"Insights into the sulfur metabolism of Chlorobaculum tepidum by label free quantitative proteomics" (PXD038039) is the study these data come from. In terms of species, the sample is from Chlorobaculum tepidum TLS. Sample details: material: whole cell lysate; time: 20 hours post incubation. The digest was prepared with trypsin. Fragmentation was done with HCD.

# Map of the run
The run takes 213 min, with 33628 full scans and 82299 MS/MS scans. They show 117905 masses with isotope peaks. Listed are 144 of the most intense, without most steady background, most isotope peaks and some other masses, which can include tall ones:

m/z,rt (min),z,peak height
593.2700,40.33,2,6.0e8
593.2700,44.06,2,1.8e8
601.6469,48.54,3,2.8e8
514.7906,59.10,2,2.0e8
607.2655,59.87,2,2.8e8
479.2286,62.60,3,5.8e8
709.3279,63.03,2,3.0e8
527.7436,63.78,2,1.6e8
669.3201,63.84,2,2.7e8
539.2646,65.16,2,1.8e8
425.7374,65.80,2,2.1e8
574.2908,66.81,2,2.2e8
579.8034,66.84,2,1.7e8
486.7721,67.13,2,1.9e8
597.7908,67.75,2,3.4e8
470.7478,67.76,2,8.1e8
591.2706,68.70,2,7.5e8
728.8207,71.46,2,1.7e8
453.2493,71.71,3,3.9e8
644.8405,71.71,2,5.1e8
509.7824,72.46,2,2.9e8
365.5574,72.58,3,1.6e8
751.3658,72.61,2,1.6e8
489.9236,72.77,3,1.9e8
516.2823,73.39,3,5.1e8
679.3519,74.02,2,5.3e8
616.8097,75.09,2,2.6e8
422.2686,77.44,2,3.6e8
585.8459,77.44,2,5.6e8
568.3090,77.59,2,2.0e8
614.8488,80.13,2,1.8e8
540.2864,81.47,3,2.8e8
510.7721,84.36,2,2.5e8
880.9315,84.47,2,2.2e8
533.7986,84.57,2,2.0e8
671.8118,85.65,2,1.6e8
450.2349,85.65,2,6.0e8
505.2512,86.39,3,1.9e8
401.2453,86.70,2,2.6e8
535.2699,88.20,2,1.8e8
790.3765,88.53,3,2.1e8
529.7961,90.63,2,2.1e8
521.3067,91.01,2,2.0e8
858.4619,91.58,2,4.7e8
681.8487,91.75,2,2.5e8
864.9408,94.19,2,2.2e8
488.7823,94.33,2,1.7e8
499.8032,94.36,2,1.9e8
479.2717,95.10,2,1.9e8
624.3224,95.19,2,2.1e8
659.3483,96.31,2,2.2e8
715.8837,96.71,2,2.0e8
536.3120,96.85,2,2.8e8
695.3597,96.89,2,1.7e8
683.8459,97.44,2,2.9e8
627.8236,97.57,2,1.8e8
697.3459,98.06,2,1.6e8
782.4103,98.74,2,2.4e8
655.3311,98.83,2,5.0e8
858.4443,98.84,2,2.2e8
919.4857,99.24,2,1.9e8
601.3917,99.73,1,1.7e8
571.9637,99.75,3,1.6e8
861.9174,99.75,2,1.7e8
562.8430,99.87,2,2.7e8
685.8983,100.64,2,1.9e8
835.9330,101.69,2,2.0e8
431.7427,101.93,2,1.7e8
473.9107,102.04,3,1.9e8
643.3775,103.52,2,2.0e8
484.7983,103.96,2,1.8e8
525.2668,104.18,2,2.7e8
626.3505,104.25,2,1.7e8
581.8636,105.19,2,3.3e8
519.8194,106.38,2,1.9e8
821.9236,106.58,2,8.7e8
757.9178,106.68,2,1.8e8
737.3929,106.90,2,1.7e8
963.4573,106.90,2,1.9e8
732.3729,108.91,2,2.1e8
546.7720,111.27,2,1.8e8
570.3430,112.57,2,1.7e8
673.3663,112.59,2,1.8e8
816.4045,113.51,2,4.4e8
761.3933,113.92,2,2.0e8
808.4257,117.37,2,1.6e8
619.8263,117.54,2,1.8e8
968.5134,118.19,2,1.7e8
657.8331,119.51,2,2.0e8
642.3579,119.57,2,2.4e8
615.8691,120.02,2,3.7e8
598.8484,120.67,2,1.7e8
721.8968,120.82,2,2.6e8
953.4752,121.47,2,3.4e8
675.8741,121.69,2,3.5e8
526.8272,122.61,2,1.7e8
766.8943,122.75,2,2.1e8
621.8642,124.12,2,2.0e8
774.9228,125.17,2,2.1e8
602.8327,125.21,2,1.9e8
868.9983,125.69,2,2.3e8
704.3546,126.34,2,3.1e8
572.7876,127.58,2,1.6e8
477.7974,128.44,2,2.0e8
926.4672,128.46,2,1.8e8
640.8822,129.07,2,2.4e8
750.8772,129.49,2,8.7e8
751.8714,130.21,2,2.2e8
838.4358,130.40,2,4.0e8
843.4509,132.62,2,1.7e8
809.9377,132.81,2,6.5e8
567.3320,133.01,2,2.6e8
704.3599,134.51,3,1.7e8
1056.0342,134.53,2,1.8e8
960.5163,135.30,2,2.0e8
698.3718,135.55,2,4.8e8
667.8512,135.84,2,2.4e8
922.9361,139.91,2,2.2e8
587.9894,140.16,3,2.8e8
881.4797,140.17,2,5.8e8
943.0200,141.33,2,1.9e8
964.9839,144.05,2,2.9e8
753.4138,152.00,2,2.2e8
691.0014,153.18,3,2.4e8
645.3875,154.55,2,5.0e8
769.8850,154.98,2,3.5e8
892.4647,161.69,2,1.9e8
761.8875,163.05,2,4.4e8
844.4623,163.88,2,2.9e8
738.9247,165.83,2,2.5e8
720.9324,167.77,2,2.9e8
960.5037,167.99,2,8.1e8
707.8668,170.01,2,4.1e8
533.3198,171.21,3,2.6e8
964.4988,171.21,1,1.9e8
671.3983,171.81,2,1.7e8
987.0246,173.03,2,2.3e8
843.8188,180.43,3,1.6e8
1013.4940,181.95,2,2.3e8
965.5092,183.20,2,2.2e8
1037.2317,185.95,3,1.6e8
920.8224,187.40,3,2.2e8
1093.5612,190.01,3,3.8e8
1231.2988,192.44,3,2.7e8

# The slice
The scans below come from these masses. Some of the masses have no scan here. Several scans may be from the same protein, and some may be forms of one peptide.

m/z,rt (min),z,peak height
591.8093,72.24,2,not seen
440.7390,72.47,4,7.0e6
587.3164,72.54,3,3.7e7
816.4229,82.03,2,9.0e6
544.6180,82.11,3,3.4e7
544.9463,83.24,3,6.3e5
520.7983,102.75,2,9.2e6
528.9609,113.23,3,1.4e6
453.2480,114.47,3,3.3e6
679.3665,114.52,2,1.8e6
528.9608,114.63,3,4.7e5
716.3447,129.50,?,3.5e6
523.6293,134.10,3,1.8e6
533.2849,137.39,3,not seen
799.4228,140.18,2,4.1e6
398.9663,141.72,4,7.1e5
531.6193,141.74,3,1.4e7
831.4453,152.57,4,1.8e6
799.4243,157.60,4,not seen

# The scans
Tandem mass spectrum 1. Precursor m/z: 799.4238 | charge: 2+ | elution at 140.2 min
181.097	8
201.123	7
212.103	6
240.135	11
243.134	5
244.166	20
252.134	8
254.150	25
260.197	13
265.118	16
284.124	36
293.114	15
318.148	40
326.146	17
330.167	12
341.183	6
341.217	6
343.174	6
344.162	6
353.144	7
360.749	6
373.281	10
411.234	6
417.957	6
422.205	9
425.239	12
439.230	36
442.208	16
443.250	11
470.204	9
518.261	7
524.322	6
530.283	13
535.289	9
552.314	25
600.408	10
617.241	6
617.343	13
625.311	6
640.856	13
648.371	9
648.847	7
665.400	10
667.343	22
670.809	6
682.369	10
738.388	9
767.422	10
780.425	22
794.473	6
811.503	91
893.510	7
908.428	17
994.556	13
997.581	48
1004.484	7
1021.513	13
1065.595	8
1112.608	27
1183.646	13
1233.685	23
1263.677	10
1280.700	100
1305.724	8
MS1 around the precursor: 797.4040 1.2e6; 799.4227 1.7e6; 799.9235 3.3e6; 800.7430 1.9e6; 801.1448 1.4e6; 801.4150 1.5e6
First choice: VAM[+15.9949]PADWPNNLLIK
Estimated confidence: very strong, 99%
Protein: Peroxiredoxin (CT1747, Q8KBN8)
Fragment annotation: 1280.700 (y11+) | 811.503 (y7+) | 997.581 (y8+) | 318.148 (b3+) | 284.124 (int. PAD) | 439.230 (int. PNNL) | 1112.608 (y9+) | 254.150 (b3-CH4SO+) | 552.314 (int. PNNLL) | 326.146 (int. PNN) | 1183.646 (y10+) | 260.197 (y2+) | 640.856 (y11++) | 767.422 (prec-CH4SO++) | 600.408 (y5+) | 373.281 (y3+) | 1263.677 (y11-NH3+) | 665.400 (int. PNNLLI) | 470.204 (int. PADW) | 341.217 (int. NLL) | 794.473 (y7-NH3+)

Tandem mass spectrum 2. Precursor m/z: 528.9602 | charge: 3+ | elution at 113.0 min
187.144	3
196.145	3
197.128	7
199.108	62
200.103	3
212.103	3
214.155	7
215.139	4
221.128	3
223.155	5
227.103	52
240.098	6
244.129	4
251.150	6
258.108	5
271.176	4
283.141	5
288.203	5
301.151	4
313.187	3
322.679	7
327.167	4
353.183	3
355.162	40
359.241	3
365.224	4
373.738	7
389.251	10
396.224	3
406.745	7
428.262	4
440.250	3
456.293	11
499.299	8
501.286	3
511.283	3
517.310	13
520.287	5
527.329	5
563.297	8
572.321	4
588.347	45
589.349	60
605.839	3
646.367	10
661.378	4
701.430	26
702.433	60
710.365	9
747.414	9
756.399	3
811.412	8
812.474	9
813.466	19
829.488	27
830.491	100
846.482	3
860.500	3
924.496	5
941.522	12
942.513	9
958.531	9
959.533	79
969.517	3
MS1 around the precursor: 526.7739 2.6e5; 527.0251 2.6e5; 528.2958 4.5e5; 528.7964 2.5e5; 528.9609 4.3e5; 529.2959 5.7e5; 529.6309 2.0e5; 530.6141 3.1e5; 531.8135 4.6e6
First choice: HLKPGQITFAVM[+15.9949]AR
Estimated confidence: strong, 90%
Protein: Probable pyruvoyl-dependent arginine decarboxylase (pdaD, Q8KEX0)
Fragment annotation: 646.367 (y6-CH4SO+) | 747.414 (y7-CH4SO+) | 710.365 (y6+) | 811.412 (y7+) | 499.299 (y5-CH4SO+) | 563.297 (y5+) | 322.679 (b6-NH3++) | 251.150 (b2+) | 223.155 (a2+) | 924.496 (y8+) | 428.262 (y4-CH4SO+) | 661.378 (b6+) | 860.500 (y8-CH4SO+)

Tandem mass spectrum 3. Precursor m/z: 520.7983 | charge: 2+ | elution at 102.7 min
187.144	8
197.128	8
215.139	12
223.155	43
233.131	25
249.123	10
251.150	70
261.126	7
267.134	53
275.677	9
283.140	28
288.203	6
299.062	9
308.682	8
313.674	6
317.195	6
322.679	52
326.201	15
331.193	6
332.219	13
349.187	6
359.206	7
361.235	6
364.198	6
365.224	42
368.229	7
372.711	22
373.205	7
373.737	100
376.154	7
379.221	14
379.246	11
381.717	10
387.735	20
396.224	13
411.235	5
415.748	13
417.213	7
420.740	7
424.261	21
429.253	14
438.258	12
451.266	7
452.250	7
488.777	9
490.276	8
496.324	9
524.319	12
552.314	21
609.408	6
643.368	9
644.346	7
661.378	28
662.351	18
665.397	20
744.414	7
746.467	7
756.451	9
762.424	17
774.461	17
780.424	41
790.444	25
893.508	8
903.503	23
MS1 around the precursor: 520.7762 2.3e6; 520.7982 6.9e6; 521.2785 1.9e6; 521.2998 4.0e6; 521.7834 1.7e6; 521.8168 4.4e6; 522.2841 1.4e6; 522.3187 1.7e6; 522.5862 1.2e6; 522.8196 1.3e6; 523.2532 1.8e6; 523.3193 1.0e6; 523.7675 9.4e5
Against scan 2, this peptide measures about 544.28 Da lighter. The peaks in common include scan 2's b2+ and b6+. Shifted by that mass: scan 2's y7+ to 267.134 (y2+ here).
First choice: HLKPGQITF
Estimated confidence: very strong, 98%
Protein: Probable pyruvoyl-dependent arginine decarboxylase (pdaD, Q8KEX0)
Fragment annotation: 251.150 (b2+) | 267.134 (y2+) | 322.679 (b6-NH3++) | 223.155 (a2+) | 283.140 (int. PGQ) | 661.378 (b6+) | 790.444 (y7+) | 387.735 (b7++) | 662.351 (y6+) | 774.461 (b7+) | 429.253 (b8-H2O++) | 379.221 (b7-NH3++) | 396.224 (int. PGQI) | 438.258 (b8++) | 379.246 (b3+) | 249.123 (y2-H2O+) | 756.451 (b7-H2O+) | 643.368 (b6-H2O+) | 644.346 (b6-NH3+) | 746.467 (a7+) | 331.193 (b6++) | 361.235 (b3-H2O+) | 411.235 (int. KPGQ)

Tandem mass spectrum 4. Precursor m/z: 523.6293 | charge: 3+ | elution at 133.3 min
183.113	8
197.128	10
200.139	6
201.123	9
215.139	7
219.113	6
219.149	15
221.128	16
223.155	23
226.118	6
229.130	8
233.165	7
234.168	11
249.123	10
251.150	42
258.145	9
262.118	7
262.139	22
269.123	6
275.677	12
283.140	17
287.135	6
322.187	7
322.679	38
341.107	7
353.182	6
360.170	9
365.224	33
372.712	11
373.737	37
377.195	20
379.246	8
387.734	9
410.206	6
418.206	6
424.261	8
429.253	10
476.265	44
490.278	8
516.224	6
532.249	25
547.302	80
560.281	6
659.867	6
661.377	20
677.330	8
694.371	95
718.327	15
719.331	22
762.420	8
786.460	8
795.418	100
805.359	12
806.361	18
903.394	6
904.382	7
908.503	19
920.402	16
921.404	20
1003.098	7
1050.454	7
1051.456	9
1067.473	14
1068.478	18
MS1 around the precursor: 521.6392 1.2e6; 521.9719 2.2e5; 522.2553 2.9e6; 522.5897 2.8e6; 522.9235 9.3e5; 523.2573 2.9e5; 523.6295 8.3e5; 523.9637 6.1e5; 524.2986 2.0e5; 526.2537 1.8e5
Against scan 2, this peptide measures about 15.99 Da lighter. Shared peaks include scan 2's b2+ and b6+. Shifted by that mass: that scan's y5+ to 547.302, y6+ to 694.371, y7+ to 795.418, y8+ to 908.503.
First choice: HLKPGQITFAVMAR
Estimated confidence: very strong, 99%
Protein: Probable pyruvoyl-dependent arginine decarboxylase (pdaD, Q8KEX0)
Fragment annotation: 795.418 (y7+) | 694.371 (y6+) | 547.302 (y5+) | 476.265 (y4+) | 251.150 (b2+) | 322.679 (b6-NH3++) | 223.155 (a2+) | 661.377 (b6+) | 377.195 (y3+) | 908.503 (y8+) | 283.140 (int. PGQ) | 221.128 (int. TF-CO) | 249.123 (int. TF) | 429.253 (b8-H2O++) | 197.128 (int. IT-H2O) | 360.170 (y3-NH3+) | 387.734 (b7++) | 229.130 (y2-NH3+) | 379.246 (b3+) | 215.139 (int. IT) | 322.187 (b6-H2O++) | 219.113 (int. FA) | 659.867 (y12++)

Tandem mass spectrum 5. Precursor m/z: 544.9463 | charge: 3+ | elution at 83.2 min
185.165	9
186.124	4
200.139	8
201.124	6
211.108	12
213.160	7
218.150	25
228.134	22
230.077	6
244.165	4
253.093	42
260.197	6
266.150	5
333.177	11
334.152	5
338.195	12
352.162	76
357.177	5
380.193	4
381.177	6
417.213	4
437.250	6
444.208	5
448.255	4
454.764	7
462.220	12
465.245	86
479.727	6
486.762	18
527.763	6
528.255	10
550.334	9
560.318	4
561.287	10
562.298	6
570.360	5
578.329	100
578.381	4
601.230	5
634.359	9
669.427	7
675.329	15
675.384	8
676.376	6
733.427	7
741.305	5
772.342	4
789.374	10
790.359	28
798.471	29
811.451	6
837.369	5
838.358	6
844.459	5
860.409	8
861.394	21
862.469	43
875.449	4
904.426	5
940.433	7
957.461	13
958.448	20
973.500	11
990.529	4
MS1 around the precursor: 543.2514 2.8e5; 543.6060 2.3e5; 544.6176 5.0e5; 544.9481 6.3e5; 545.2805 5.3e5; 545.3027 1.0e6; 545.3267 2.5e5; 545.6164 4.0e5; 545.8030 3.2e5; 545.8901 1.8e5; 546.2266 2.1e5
First choice: DHVIIPPAN[+0.9840]NVEDAK
Estimated confidence: strong, 90%
Protein: Peroxiredoxin (CT1747, Q8KBN8)
Fragment annotation: 578.329 (b5+) | 465.245 (b4+) | 352.162 (b3+) | 253.093 (b2+) | 790.359 (y7+) | 218.150 (y2+) | 861.394 (y8+) | 958.448 (y9+) | 675.329 (y6+) | 462.220 (y4+) | 338.195 (b6++) | 333.177 (y3+) | 528.255 (y10++) | 561.287 (y5+) | 550.334 (a5+) | 185.165 (int. VI-CO) | 675.384 (b6+) | 200.139 (y2-H2O+) | 940.433 (y9-H2O+) | 213.160 (int. VI) | 437.250 (a4+) | 381.177 (int. PPAN[+0.9840]) | 201.124 (y2-NH3+) | 479.727 (y9++) | 230.077 (int. N[+0.9840]N) | 444.208 (y4-H2O+) | 266.150 (int. PPA) | 334.152 (b3-H2O+) | 560.318 (b5-H2O+) | 772.342 (y7-H2O+)

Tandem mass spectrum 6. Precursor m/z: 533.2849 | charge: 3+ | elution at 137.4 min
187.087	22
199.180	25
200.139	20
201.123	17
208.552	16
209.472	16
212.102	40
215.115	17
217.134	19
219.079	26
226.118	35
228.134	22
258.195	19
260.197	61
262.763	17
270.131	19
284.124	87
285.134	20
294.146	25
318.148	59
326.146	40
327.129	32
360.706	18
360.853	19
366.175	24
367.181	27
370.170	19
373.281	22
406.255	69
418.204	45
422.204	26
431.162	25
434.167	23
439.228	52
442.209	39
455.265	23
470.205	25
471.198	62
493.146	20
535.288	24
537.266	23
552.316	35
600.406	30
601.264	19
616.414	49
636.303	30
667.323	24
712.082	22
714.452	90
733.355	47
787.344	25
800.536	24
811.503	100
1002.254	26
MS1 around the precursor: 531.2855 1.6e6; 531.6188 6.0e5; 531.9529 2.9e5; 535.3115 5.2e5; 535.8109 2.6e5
The same neutral mass as scan 1, at another charge, but 3 min earlier. Shared peaks include scan 1's b3+, y2+, y3+, y5+ and y7+.
First choice: VAM[+15.9949]PADWPNNLLIK
Estimated confidence: very strong, 99%
Protein: Peroxiredoxin (CT1747, Q8KBN8)
Fragment annotation: 811.503 (y7+) | 714.452 (y6+) | 284.124 (int. PAD) | 406.255 (y7++) | 260.197 (y2+) | 318.148 (b3+) | 439.228 (int. PNNL) | 326.146 (int. PNN) | 552.316 (int. PNNLL) | 600.406 (y5+) | 431.162 (int. M[+15.9949]PAD) | 470.205 (int. PADW) | 787.344 (b7+) | 537.266 (b6-CH4SO+) | 373.281 (y3+) | 601.264 (b6+)
Probably co-isolated: HFADPVEAITVLKR (3+, m/z 532.63): 285.134 (b2+) | 471.198 (b4+) | 616.414 (y5+) | 667.323 (b6+) | 800.536 (y7+)

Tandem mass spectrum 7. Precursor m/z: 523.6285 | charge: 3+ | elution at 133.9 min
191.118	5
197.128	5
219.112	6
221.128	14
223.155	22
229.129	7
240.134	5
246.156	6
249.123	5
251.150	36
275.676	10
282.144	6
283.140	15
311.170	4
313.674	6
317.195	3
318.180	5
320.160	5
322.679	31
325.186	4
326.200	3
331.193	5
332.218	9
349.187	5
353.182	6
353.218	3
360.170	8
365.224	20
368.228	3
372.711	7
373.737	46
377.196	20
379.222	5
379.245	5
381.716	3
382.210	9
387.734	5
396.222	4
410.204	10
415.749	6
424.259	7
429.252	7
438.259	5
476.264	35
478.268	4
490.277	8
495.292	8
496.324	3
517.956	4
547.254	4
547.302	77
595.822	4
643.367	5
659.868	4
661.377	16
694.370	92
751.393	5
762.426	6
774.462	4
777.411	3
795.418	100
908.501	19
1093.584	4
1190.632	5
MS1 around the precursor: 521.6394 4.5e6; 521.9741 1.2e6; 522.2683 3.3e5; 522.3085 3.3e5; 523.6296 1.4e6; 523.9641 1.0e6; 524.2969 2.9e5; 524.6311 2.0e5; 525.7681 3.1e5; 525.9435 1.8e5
Same precursor as scan 4. The peaks in common include that scan's b7++, y3+, y4+, y5+, y6+, y7+, y8+ and y12++.
First choice: HLKPGQITFAVMAR
Estimated confidence: very strong, 99%
Protein: Probable pyruvoyl-dependent arginine decarboxylase (pdaD, Q8KEX0)
Fragment annotation: 795.418 (y7+) | 694.370 (y6+) | 547.302 (y5+) | 251.150 (b2+) | 476.264 (y4+) | 322.679 (b6-NH3++) | 223.155 (a2+) | 377.196 (y3+) | 908.501 (y8+) | 661.377 (b6+) | 283.140 (int. PGQ) | 221.128 (int. TF-CO) | 360.170 (y3-NH3+) | 229.129 (y2-NH3+) | 429.252 (b8-H2O++) | 246.156 (y2+) | 219.112 (int. FA) | 1190.632 (y11+) | 438.259 (b8++) | 379.222 (b7-NH3++) | 379.245 (b3+) | 318.180 (int. FAV) | 331.193 (b6++) | 191.118 (int. FA-CO) | 643.367 (b6-H2O+) | 249.123 (int. TF) | 320.160 (int. TFA) | 387.734 (b7++) | 396.222 (int. PGQI) | 1093.584 (y10+) | 774.462 (b7+) | 659.868 (y12++) | 517.956 (prec-NH3+++) | 595.822 (y11++) | 777.411 (y7-H2O+)

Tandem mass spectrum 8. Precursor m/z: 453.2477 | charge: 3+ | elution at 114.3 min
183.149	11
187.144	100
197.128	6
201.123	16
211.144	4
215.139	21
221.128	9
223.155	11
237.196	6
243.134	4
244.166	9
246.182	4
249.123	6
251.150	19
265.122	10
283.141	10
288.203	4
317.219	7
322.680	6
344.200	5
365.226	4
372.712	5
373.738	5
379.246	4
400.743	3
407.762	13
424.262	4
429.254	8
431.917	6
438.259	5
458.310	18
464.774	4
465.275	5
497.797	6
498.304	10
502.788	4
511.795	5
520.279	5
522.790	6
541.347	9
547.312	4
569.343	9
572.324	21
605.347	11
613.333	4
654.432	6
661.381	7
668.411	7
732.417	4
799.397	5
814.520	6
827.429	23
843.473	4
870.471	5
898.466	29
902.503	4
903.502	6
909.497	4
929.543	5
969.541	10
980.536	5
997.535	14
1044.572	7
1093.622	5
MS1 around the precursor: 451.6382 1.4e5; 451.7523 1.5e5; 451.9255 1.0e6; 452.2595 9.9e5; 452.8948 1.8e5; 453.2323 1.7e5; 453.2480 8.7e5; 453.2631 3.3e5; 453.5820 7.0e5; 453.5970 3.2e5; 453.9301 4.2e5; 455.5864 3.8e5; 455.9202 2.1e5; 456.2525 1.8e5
Against scan 7, the neutral mass is about 211.14 Da lighter. Shared peaks include scan 7's b2+, b3+, b6+ and b8++. Moved by the same mass: scan 7's y4+ to 265.122 (y2+ here).
First choice: HLKPGQITFAVM[+15.9949]
Estimated confidence: moderate, 70%
Alternative assignments: another sequence or form (very weak, 30%)
Protein: Probable pyruvoyl-dependent arginine decarboxylase (pdaD, Q8KEX0), if the peptide is right
Fragment annotation: 251.150 (b2+) | 201.123 (y2-CH4SO+) | 223.155 (a2+) | 265.122 (y2+) | 429.254 (b8-H2O++) | 661.381 (b6+) | 322.680 (b6-NH3++) | 431.917 (prec-CH4SO+++) | 1093.622 (b10+) | 438.259 (b8++) | 520.279 (y5-CH4SO+) | 511.795 (b9++) | 547.312 (b10++) | 502.788 (b9-H2O++) | 379.246 (b3+)

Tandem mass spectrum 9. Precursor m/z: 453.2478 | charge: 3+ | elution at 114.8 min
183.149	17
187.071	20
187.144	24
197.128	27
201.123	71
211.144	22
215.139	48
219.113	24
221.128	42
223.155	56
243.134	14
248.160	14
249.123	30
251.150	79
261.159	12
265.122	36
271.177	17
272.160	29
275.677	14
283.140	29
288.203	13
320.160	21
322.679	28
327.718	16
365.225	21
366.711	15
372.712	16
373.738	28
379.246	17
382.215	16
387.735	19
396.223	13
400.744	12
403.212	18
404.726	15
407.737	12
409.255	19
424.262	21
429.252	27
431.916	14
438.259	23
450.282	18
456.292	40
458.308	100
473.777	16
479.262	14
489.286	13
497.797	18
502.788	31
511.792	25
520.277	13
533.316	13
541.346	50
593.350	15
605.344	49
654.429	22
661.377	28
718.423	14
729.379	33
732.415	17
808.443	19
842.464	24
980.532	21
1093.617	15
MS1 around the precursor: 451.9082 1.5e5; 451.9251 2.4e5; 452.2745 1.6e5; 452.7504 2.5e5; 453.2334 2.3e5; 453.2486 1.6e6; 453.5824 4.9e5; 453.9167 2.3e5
Compared with scan 7, this peptide measures about 211.14 Da lighter. The peaks in common include scan 7's b2+, b3+, b6+, b7++ and b8++. Shifted by that mass: scan 7's y4+ to 265.122 (y2+ here).
First choice: HLKPGQITFAVM[+15.9949]
Estimated confidence: very strong, 99%
Protein: Probable pyruvoyl-dependent arginine decarboxylase (pdaD, Q8KEX0)
Fragment annotation: 251.150 (b2+) | 201.123 (y2-CH4SO+) | 223.155 (a2+) | 265.122 (y2+) | 502.788 (b9-H2O++) | 283.140 (int. PGQ) | 272.160 (y3-CH4SO+) | 661.377 (b6+) | 322.679 (b6-NH3++) | 429.252 (b8-H2O++) | 511.792 (b9++) | 438.259 (b8++) | 320.160 (int. TFA) | 387.735 (b7++) | 379.246 (b3+) | 1093.617 (b10+) | 431.916 (prec-CH4SO+++) | 396.223 (int. PGQI) | 533.316 (b5+) | 520.277 (y5-CH4SO+)

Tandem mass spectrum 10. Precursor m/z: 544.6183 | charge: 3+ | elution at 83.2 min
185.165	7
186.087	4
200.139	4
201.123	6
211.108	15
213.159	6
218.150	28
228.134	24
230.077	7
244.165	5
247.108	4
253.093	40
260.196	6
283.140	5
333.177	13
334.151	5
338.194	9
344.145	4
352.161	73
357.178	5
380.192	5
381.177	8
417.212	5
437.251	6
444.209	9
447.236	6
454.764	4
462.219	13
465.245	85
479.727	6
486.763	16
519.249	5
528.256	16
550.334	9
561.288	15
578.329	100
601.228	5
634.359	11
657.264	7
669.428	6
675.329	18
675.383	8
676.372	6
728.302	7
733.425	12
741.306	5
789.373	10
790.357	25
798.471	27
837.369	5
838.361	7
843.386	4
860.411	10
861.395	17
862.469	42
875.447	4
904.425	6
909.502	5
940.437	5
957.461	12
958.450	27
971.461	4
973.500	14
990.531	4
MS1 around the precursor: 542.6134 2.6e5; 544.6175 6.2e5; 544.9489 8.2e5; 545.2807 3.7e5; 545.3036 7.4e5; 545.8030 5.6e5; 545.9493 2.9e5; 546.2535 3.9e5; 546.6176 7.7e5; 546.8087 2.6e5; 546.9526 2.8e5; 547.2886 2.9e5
Relative to scan 5, the neutral mass is about 0.98 Da lighter. Recurring here: that scan's b5+, b6+, b6++, y2+, y3+, y4+, y5+ and y6+. Shifted by that mass: that scan's y7+ to 789.373, y8+ to 860.411, y9+ to 957.461.
First choice: DHVIIPPANNVEDAK
Estimated confidence: very strong, 99%
Protein: Peroxiredoxin (CT1747, Q8KBN8)
Fragment annotation: 578.329 (b5+) | 465.245 (b4+) | 352.161 (b3+) | 253.093 (b2+) | 218.150 (y2+) | 675.329 (y6+) | 561.288 (y5+) | 333.177 (y3+) | 462.219 (y4+) | 957.461 (y9+) | 789.373 (y7+) | 860.411 (y8+) | 550.334 (a5+) | 444.209 (y4-H2O+) | 338.194 (b6++) | 675.383 (b6+) | 185.165 (int. VI-CO) | 437.251 (a4+) | 201.123 (y2-NH3+) | 213.159 (int. VI) | 447.236 (b4-H2O+) | 334.151 (b3-H2O+) | 940.437 (y9-NH3+) | 283.140 (int. PAN) | 519.249 (y10-NH3++) | 380.192 (int. PPAN) | 186.087 (int. AN) | 843.386 (y8-NH3+) | 344.145 (int. VED) | 200.139 (y2-H2O+)
Probably co-isolated: VQEVNM[+15.9949]LLK (2+, m/z 545.30): 228.134 (b2+) | 260.196 (y2+) | 357.178 (b3+) | 634.359 (y5+) | 733.425 (y6+) | 862.469 (y7+) | 990.531 (y8+)

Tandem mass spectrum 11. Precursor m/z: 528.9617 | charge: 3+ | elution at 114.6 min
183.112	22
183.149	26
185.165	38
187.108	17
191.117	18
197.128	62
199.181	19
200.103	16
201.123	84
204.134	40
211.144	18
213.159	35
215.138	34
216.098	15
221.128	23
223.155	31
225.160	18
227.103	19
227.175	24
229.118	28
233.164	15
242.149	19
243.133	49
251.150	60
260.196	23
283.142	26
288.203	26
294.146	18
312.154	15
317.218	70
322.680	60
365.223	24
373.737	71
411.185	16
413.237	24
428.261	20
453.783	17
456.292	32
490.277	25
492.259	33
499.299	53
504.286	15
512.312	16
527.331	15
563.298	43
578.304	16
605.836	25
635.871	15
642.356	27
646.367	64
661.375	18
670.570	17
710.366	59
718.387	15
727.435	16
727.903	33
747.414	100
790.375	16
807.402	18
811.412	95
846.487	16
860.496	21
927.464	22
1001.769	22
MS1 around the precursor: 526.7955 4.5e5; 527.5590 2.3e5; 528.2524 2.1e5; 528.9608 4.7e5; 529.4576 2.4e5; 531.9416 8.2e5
Same precursor as scan 2, but 2 min later. Shared peaks include scan 2's b2+, b6+, y5+, y6+ and y7+.
First choice: HLKPGQITFAVM[+15.9949]AR
Estimated confidence: strong, 90%
Protein: Probable pyruvoyl-dependent arginine decarboxylase (pdaD, Q8KEX0)
Fragment annotation: 747.414 (y7-CH4SO+) | 811.412 (y7+) | 646.367 (y6-CH4SO+) | 322.680 (b6-NH3++) | 251.150 (b2+) | 710.366 (y6+) | 499.299 (y5-CH4SO+) | 563.298 (y5+) | 492.259 (y4+) | 223.155 (a2+) | 283.142 (int. PGQ) | 860.496 (y8-CH4SO+) | 428.261 (y4-CH4SO+) | 661.375 (b6+)

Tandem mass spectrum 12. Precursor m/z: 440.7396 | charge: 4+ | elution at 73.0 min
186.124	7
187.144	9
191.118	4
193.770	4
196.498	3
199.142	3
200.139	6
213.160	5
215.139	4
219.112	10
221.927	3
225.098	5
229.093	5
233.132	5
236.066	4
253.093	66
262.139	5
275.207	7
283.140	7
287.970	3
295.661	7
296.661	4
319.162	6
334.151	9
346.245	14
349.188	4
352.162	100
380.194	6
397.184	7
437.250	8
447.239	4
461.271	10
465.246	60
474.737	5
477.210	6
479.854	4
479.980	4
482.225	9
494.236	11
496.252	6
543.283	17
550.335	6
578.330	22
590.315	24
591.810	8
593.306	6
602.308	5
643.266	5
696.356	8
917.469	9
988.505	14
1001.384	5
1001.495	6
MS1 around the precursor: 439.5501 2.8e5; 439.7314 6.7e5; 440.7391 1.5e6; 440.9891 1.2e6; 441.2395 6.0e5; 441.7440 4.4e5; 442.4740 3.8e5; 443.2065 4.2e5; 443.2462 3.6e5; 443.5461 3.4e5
Compared with scan 10, the neutral mass is about 128.10 Da heavier. The peaks in common include that scan's b2+, b3+, b4+ and b5+. Moved by the same mass: that scan's y2+ to 346.245 (y3+ here), y3+ to 461.271 (y4+ here), y4+ to 590.315 (y5+ here), y7+ to 917.469 (y8+ here), y8+ to 988.505 (y9+ here).
First choice: DHVIIPPANNVEDAKK
Estimated confidence: very strong, 99%
Protein: Peroxiredoxin (CT1747, Q8KBN8)
Fragment annotation: 352.162 (b3+) | 253.093 (b2+) | 465.246 (b4+) | 590.315 (y5+) | 578.330 (b5+) | 543.283 (y10++) | 346.245 (y3+) | 988.505 (y9+) | 494.236 (int. PPANN) | 461.271 (y4+) | 917.469 (y8+) | 334.151 (b3-H2O+) | 437.250 (a4+) | 591.810 (y11++) | 275.207 (y2+) | 397.184 (int. PANN) | 283.140 (int. PAN) | 295.661 (y5++) | 380.194 (int. PPAN) | 496.252 (int. PANNV) | 593.306 (int. PPANNV) | 550.335 (a5+) | 200.139 (int. AK) | 229.093 (int. NN) | 225.098 (a2+) | 213.160 (int. VI) | 447.239 (b4-H2O+)

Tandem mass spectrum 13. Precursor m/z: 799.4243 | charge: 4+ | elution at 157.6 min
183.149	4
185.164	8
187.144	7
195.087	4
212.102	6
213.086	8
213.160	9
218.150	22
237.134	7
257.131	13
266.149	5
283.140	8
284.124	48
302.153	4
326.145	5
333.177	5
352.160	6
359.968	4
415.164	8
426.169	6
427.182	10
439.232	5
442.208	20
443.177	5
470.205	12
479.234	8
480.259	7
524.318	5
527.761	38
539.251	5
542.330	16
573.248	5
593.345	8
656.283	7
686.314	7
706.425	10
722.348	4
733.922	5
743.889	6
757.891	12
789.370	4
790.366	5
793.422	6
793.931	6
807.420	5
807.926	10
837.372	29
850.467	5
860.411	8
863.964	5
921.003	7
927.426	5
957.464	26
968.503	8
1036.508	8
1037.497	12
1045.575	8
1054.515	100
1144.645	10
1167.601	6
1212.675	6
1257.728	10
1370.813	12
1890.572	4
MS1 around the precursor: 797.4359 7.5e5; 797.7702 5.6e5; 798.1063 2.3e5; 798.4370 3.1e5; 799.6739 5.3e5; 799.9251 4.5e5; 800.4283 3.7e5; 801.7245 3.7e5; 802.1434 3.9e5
Compared with scan 10, the neutral mass is about 1562.84 Da heavier. The peaks in common include scan 10's y2+, y3+, y7+, y8+ and y9+.
First choice: VAMPADWPNNLLIKDHVIIPPANNVEDAK
Estimated confidence: strong, 90%
Protein: Peroxiredoxin (CT1747, Q8KBN8)
Fragment annotation: 1054.515 (y10+) | 284.124 (int. PAD) | 527.761 (y10++) | 957.464 (y9+) | 218.150 (y2+) | 1037.497 (y10-NH3+) | 470.205 (int. PADW) | 1036.508 (y10-H2O+) | 283.140 (int. PAN) | 479.234 (y9++) | 415.164 (int. MPAD) | 860.411 (y8+) | 480.259 (int. KDHV) | 1212.675 (y22++) | 1167.601 (y11+) | 352.160 (int. DHV) | 326.145 (int. PNN) | 333.177 (y3+) | 807.420 (y15-H2O++) | 439.232 (int. PNNL) | 266.149 (int. PPA) | 790.366 (y7+ isotope) | 789.370 (y7+) | 302.153 (b3+)

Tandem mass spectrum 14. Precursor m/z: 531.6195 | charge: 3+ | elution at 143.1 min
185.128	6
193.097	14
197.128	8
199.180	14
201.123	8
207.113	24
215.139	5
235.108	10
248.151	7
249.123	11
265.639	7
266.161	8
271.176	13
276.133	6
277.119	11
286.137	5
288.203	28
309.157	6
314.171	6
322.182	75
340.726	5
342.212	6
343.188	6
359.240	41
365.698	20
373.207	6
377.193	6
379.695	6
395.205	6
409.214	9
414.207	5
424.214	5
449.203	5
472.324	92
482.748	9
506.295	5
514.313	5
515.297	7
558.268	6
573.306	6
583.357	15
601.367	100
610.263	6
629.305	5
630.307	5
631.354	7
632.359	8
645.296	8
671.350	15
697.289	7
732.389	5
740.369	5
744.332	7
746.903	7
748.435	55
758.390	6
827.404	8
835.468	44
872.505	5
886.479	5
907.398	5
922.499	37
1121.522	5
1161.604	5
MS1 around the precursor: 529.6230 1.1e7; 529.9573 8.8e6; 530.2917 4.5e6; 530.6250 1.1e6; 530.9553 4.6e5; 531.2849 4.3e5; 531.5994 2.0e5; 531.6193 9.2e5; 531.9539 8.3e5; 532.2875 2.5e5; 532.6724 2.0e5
First choice: HKEYLSSFELALR
Estimated confidence: very strong, 99%
Protein: Probable pyruvoyl-dependent arginine decarboxylase (pdaD, Q8KEX0)
Fragment annotation: 601.367 (y5+) | 472.324 (y4+) | 748.435 (y6+) | 835.468 (y7+) | 359.240 (y3+) | 922.499 (y8+) | 288.203 (y2+) | 207.113 (int. SF-CO) | 583.357 (y5-H2O+) | 671.350 (b5+) | 271.176 (y2-NH3+) | 277.119 (int. FE) | 249.123 (int. FE-CO) | 235.108 (int. SF) | 827.404 (b7-H2O+) | 266.161 (b2+) | 201.123 (int. LS) | 248.151 (b2-H2O+) | 558.268 (b4+) | 185.128 (int. LA) | 342.212 (y3-NH3+) | 377.193 (b3-H2O+) | 314.171 (int. ELA) | 758.390 (b6+) | 379.695 (b6++) | 395.205 (b3+) | 414.207 (b7-H2O++) | 740.369 (b6-H2O+) | 1121.522 (b9+)

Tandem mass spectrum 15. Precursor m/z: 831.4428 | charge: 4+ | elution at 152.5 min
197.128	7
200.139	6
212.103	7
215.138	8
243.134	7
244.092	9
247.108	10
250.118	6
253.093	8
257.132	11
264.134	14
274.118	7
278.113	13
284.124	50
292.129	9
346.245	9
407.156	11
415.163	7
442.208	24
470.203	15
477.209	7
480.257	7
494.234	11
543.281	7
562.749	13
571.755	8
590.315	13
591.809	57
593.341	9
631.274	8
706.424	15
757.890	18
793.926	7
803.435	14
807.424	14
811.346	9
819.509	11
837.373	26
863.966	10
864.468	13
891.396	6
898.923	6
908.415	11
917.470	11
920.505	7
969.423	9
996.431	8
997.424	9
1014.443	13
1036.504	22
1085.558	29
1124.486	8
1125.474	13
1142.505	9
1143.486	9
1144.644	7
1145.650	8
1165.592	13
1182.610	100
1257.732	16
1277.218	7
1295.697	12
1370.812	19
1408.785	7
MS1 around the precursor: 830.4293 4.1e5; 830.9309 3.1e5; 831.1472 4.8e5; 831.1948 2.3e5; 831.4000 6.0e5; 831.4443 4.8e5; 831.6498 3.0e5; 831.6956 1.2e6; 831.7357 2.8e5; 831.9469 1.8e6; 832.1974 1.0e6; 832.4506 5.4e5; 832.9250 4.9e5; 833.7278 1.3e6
Compared with scan 13, this peptide measures about 128.07 Da heavier. Shifted by that mass, divided by the ion's charge: scan 13's y9+ to 1085.558 (y10+ here), y9++ to 543.281 (y10++ here), y10+ to 1182.610 (y11+ here), y10++ to 591.809 (y11++ here), y11+ to 1295.697 (y12+ here).
First choice: VAMPADWPNNLLIKDHVIIPPANNVEDAKK
Estimated confidence: strong, 90%
Protein: Peroxiredoxin (CT1747, Q8KBN8)
Fragment annotation: 1182.610 (y11+) | 591.809 (y11++) | 284.124 (int. PAD) | 1085.558 (y10+) | 470.203 (int. PADW) | 1165.592 (y11-NH3+) | 590.315 (y5+) | 1295.697 (y12+) | 494.234 (int. PPANN) | 917.470 (y8+) | 346.245 (y3+) | 480.257 (int. KDHV) | 543.281 (y10++) | 415.163 (int. MPAD) | 1408.785 (y13+)

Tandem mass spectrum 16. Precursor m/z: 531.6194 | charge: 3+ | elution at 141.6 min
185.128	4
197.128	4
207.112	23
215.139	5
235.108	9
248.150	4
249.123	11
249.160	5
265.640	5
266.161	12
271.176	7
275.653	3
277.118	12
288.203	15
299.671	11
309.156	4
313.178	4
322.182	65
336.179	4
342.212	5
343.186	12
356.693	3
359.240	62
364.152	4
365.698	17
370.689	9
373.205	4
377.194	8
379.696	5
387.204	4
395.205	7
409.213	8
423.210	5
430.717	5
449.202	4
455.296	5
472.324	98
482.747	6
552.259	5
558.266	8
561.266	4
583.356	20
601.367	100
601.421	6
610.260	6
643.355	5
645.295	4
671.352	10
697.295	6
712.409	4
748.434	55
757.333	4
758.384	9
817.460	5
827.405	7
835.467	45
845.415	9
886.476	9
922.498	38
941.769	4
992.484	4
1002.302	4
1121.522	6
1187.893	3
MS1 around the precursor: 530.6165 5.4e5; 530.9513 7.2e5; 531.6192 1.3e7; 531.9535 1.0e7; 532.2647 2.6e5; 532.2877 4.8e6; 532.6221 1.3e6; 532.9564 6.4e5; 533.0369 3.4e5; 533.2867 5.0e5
Same precursor as scan 14, but 2 min earlier. Recurring here: that scan's b9+, y2+, y3+, y4+, y5+, y6+, y7+ and y8+.
First choice: HKEYLSSFELALR
Estimated confidence: very strong, 99%
Protein: Probable pyruvoyl-dependent arginine decarboxylase (pdaD, Q8KEX0)
Fragment annotation: 601.367 (y5+) | 472.324 (y4+) | 359.240 (y3+) | 748.434 (y6+) | 835.467 (y7+) | 922.498 (y8+) | 207.112 (int. SF-CO) | 583.356 (y5-H2O+) | 288.203 (y2+) | 277.118 (int. FE) | 266.161 (b2+) | 249.123 (int. FE-CO) | 671.352 (b5+) | 758.384 (b6+) | 845.415 (b7+) | 235.108 (int. SF) | 370.689 (b6-H2O++) | 558.266 (b4+) | 377.194 (b3-H2O+) | 271.176 (y2-NH3+) | 827.405 (b7-H2O+) | 395.205 (b3+) | 1121.522 (b9+) | 423.210 (b7++) | 342.212 (y3-NH3+) | 379.696 (b6++) | 817.460 (y7-H2O+) | 455.296 (y4-NH3+) | 552.259 (b9-H2O++) | 643.355 (a5+) | 336.179 (b5++) | 364.152 (int. SFE) | 248.150 (b2-H2O+) | 185.128 (int. LA) | 561.266 (b9++) | 992.484 (b8+)

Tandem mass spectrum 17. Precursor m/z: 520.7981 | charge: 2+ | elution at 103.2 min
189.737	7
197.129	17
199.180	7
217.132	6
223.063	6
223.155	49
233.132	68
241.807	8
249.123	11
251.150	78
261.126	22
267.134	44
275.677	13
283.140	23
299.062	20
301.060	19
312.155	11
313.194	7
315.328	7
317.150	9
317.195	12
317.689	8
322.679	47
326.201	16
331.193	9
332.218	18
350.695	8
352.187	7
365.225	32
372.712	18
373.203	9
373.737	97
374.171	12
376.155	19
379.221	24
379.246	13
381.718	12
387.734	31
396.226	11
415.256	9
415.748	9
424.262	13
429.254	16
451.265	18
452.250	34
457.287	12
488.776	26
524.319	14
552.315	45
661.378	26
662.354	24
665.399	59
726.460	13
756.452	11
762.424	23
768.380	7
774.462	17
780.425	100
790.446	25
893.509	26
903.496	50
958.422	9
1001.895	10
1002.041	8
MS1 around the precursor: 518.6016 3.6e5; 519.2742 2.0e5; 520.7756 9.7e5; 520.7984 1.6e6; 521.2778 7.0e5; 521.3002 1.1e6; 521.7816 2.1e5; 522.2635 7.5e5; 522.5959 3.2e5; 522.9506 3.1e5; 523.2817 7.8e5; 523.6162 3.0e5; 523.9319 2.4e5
Same precursor as scan 3. The peaks in common include that scan's b3+, b6+, b6++, b7+, b7++, y2+, y6+ and y7+.
First choice: HLKPGQITF
Estimated confidence: strong, 95%
Protein: Probable pyruvoyl-dependent arginine decarboxylase (pdaD, Q8KEX0)
Fragment annotation: 251.150 (b2+) | 223.155 (a2+) | 322.679 (b6-NH3++) | 267.134 (y2+) | 387.734 (b7++) | 661.378 (b6+) | 790.446 (y7+) | 379.221 (b7-NH3++) | 662.354 (y6+) | 283.140 (int. PGQ) | 774.462 (b7+) | 429.254 (b8-H2O++) | 379.246 (b3+) | 756.452 (b7-H2O+) | 249.123 (y2-H2O+) | 396.226 (int. PGQI) | 331.193 (b6++)

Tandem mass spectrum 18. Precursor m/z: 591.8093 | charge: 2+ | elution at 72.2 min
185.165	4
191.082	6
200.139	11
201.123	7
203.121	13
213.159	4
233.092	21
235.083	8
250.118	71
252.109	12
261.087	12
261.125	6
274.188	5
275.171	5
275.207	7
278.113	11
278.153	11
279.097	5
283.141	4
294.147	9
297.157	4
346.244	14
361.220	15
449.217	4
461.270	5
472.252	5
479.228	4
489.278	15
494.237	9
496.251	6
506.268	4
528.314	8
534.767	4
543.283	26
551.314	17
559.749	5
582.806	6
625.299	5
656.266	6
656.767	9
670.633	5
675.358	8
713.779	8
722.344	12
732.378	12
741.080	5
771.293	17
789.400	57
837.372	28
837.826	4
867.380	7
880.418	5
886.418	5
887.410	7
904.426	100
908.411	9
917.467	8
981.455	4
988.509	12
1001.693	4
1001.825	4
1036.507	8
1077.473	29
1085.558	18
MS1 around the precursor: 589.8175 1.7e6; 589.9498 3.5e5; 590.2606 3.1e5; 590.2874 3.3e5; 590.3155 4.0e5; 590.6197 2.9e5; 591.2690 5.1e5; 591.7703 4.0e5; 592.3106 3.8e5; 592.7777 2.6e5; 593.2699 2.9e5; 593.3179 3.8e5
Relative to scan 12, the neutral mass is about 577.33 Da lighter. Shared peaks include that scan's y2+, y3+, y4+, y8+, y9+ and y10++.
First choice: PPANNVEDAKK
Estimated confidence: very strong, 99%
Protein: Peroxiredoxin (CT1747, Q8KBN8)
Fragment annotation: 837.372 (b8+) | 543.283 (y10++) | 1085.558 (y10+) | 346.244 (y3+) | 722.344 (b7+) | 988.509 (y9+) | 908.411 (b9+) | 494.237 (b5+) | 917.467 (y8+) | 1036.507 (b10+) | 275.207 (y2+) | 582.806 (prec-H2O++) | 496.251 (int. PANNV) | 880.418 (a9+) | 461.270 (y4+) | 283.141 (int. PAN) | 534.767 (y10-NH3++)

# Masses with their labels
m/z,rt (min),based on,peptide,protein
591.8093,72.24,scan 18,PPANNVEDAKK,CT1747
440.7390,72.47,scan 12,DHVIIPPANNVEDAKK,CT1747
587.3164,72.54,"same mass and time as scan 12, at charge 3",DHVIIPPANNVEDAKK,CT1747
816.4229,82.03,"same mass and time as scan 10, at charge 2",DHVIIPPANNVEDAK,CT1747
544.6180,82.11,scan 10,DHVIIPPANNVEDAK,CT1747
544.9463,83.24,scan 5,DHVIIPPAN[+0.9840]NVEDAK,CT1747
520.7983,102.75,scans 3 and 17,HLKPGQITF,pdaD
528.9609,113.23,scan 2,HLKPGQITFAVM[+15.9949]AR,pdaD
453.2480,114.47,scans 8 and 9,HLKPGQITFAVM[+15.9949],pdaD
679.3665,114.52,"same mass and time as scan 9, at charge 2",HLKPGQITFAVM[+15.9949],pdaD
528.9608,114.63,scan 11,HLKPGQITFAVM[+15.9949]AR,pdaD
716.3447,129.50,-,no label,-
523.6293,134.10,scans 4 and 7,HLKPGQITFAVMAR,pdaD
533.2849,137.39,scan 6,VAM[+15.9949]PADWPNNLLIK,CT1747
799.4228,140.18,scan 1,VAM[+15.9949]PADWPNNLLIK,CT1747
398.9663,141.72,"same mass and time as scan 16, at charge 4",HKEYLSSFELALR,pdaD
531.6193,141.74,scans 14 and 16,HKEYLSSFELALR,pdaD
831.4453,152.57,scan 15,VAMPADWPNNLLIKDHVIIPPANNVEDAKK,CT1747
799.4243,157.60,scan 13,VAMPADWPNNLLIKDHVIIPPANNVEDAK,CT1747

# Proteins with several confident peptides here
- Scans 1, 5, 6, 10, 12, 13, 15 and 18: 6 peptides of Peroxiredoxin (CT1747, Q8KBN8). These scans cover residues 162-191 of its 211 residues.
- Scans 2, 3, 4, 7, 9, 11, 14, 16 and 17: 4 peptides of Probable pyruvoyl-dependent arginine decarboxylase (pdaD, Q8KEX0). These scans cover residues 17-29 and 60-73 of its 181 residues. Scan 8 may belong here too.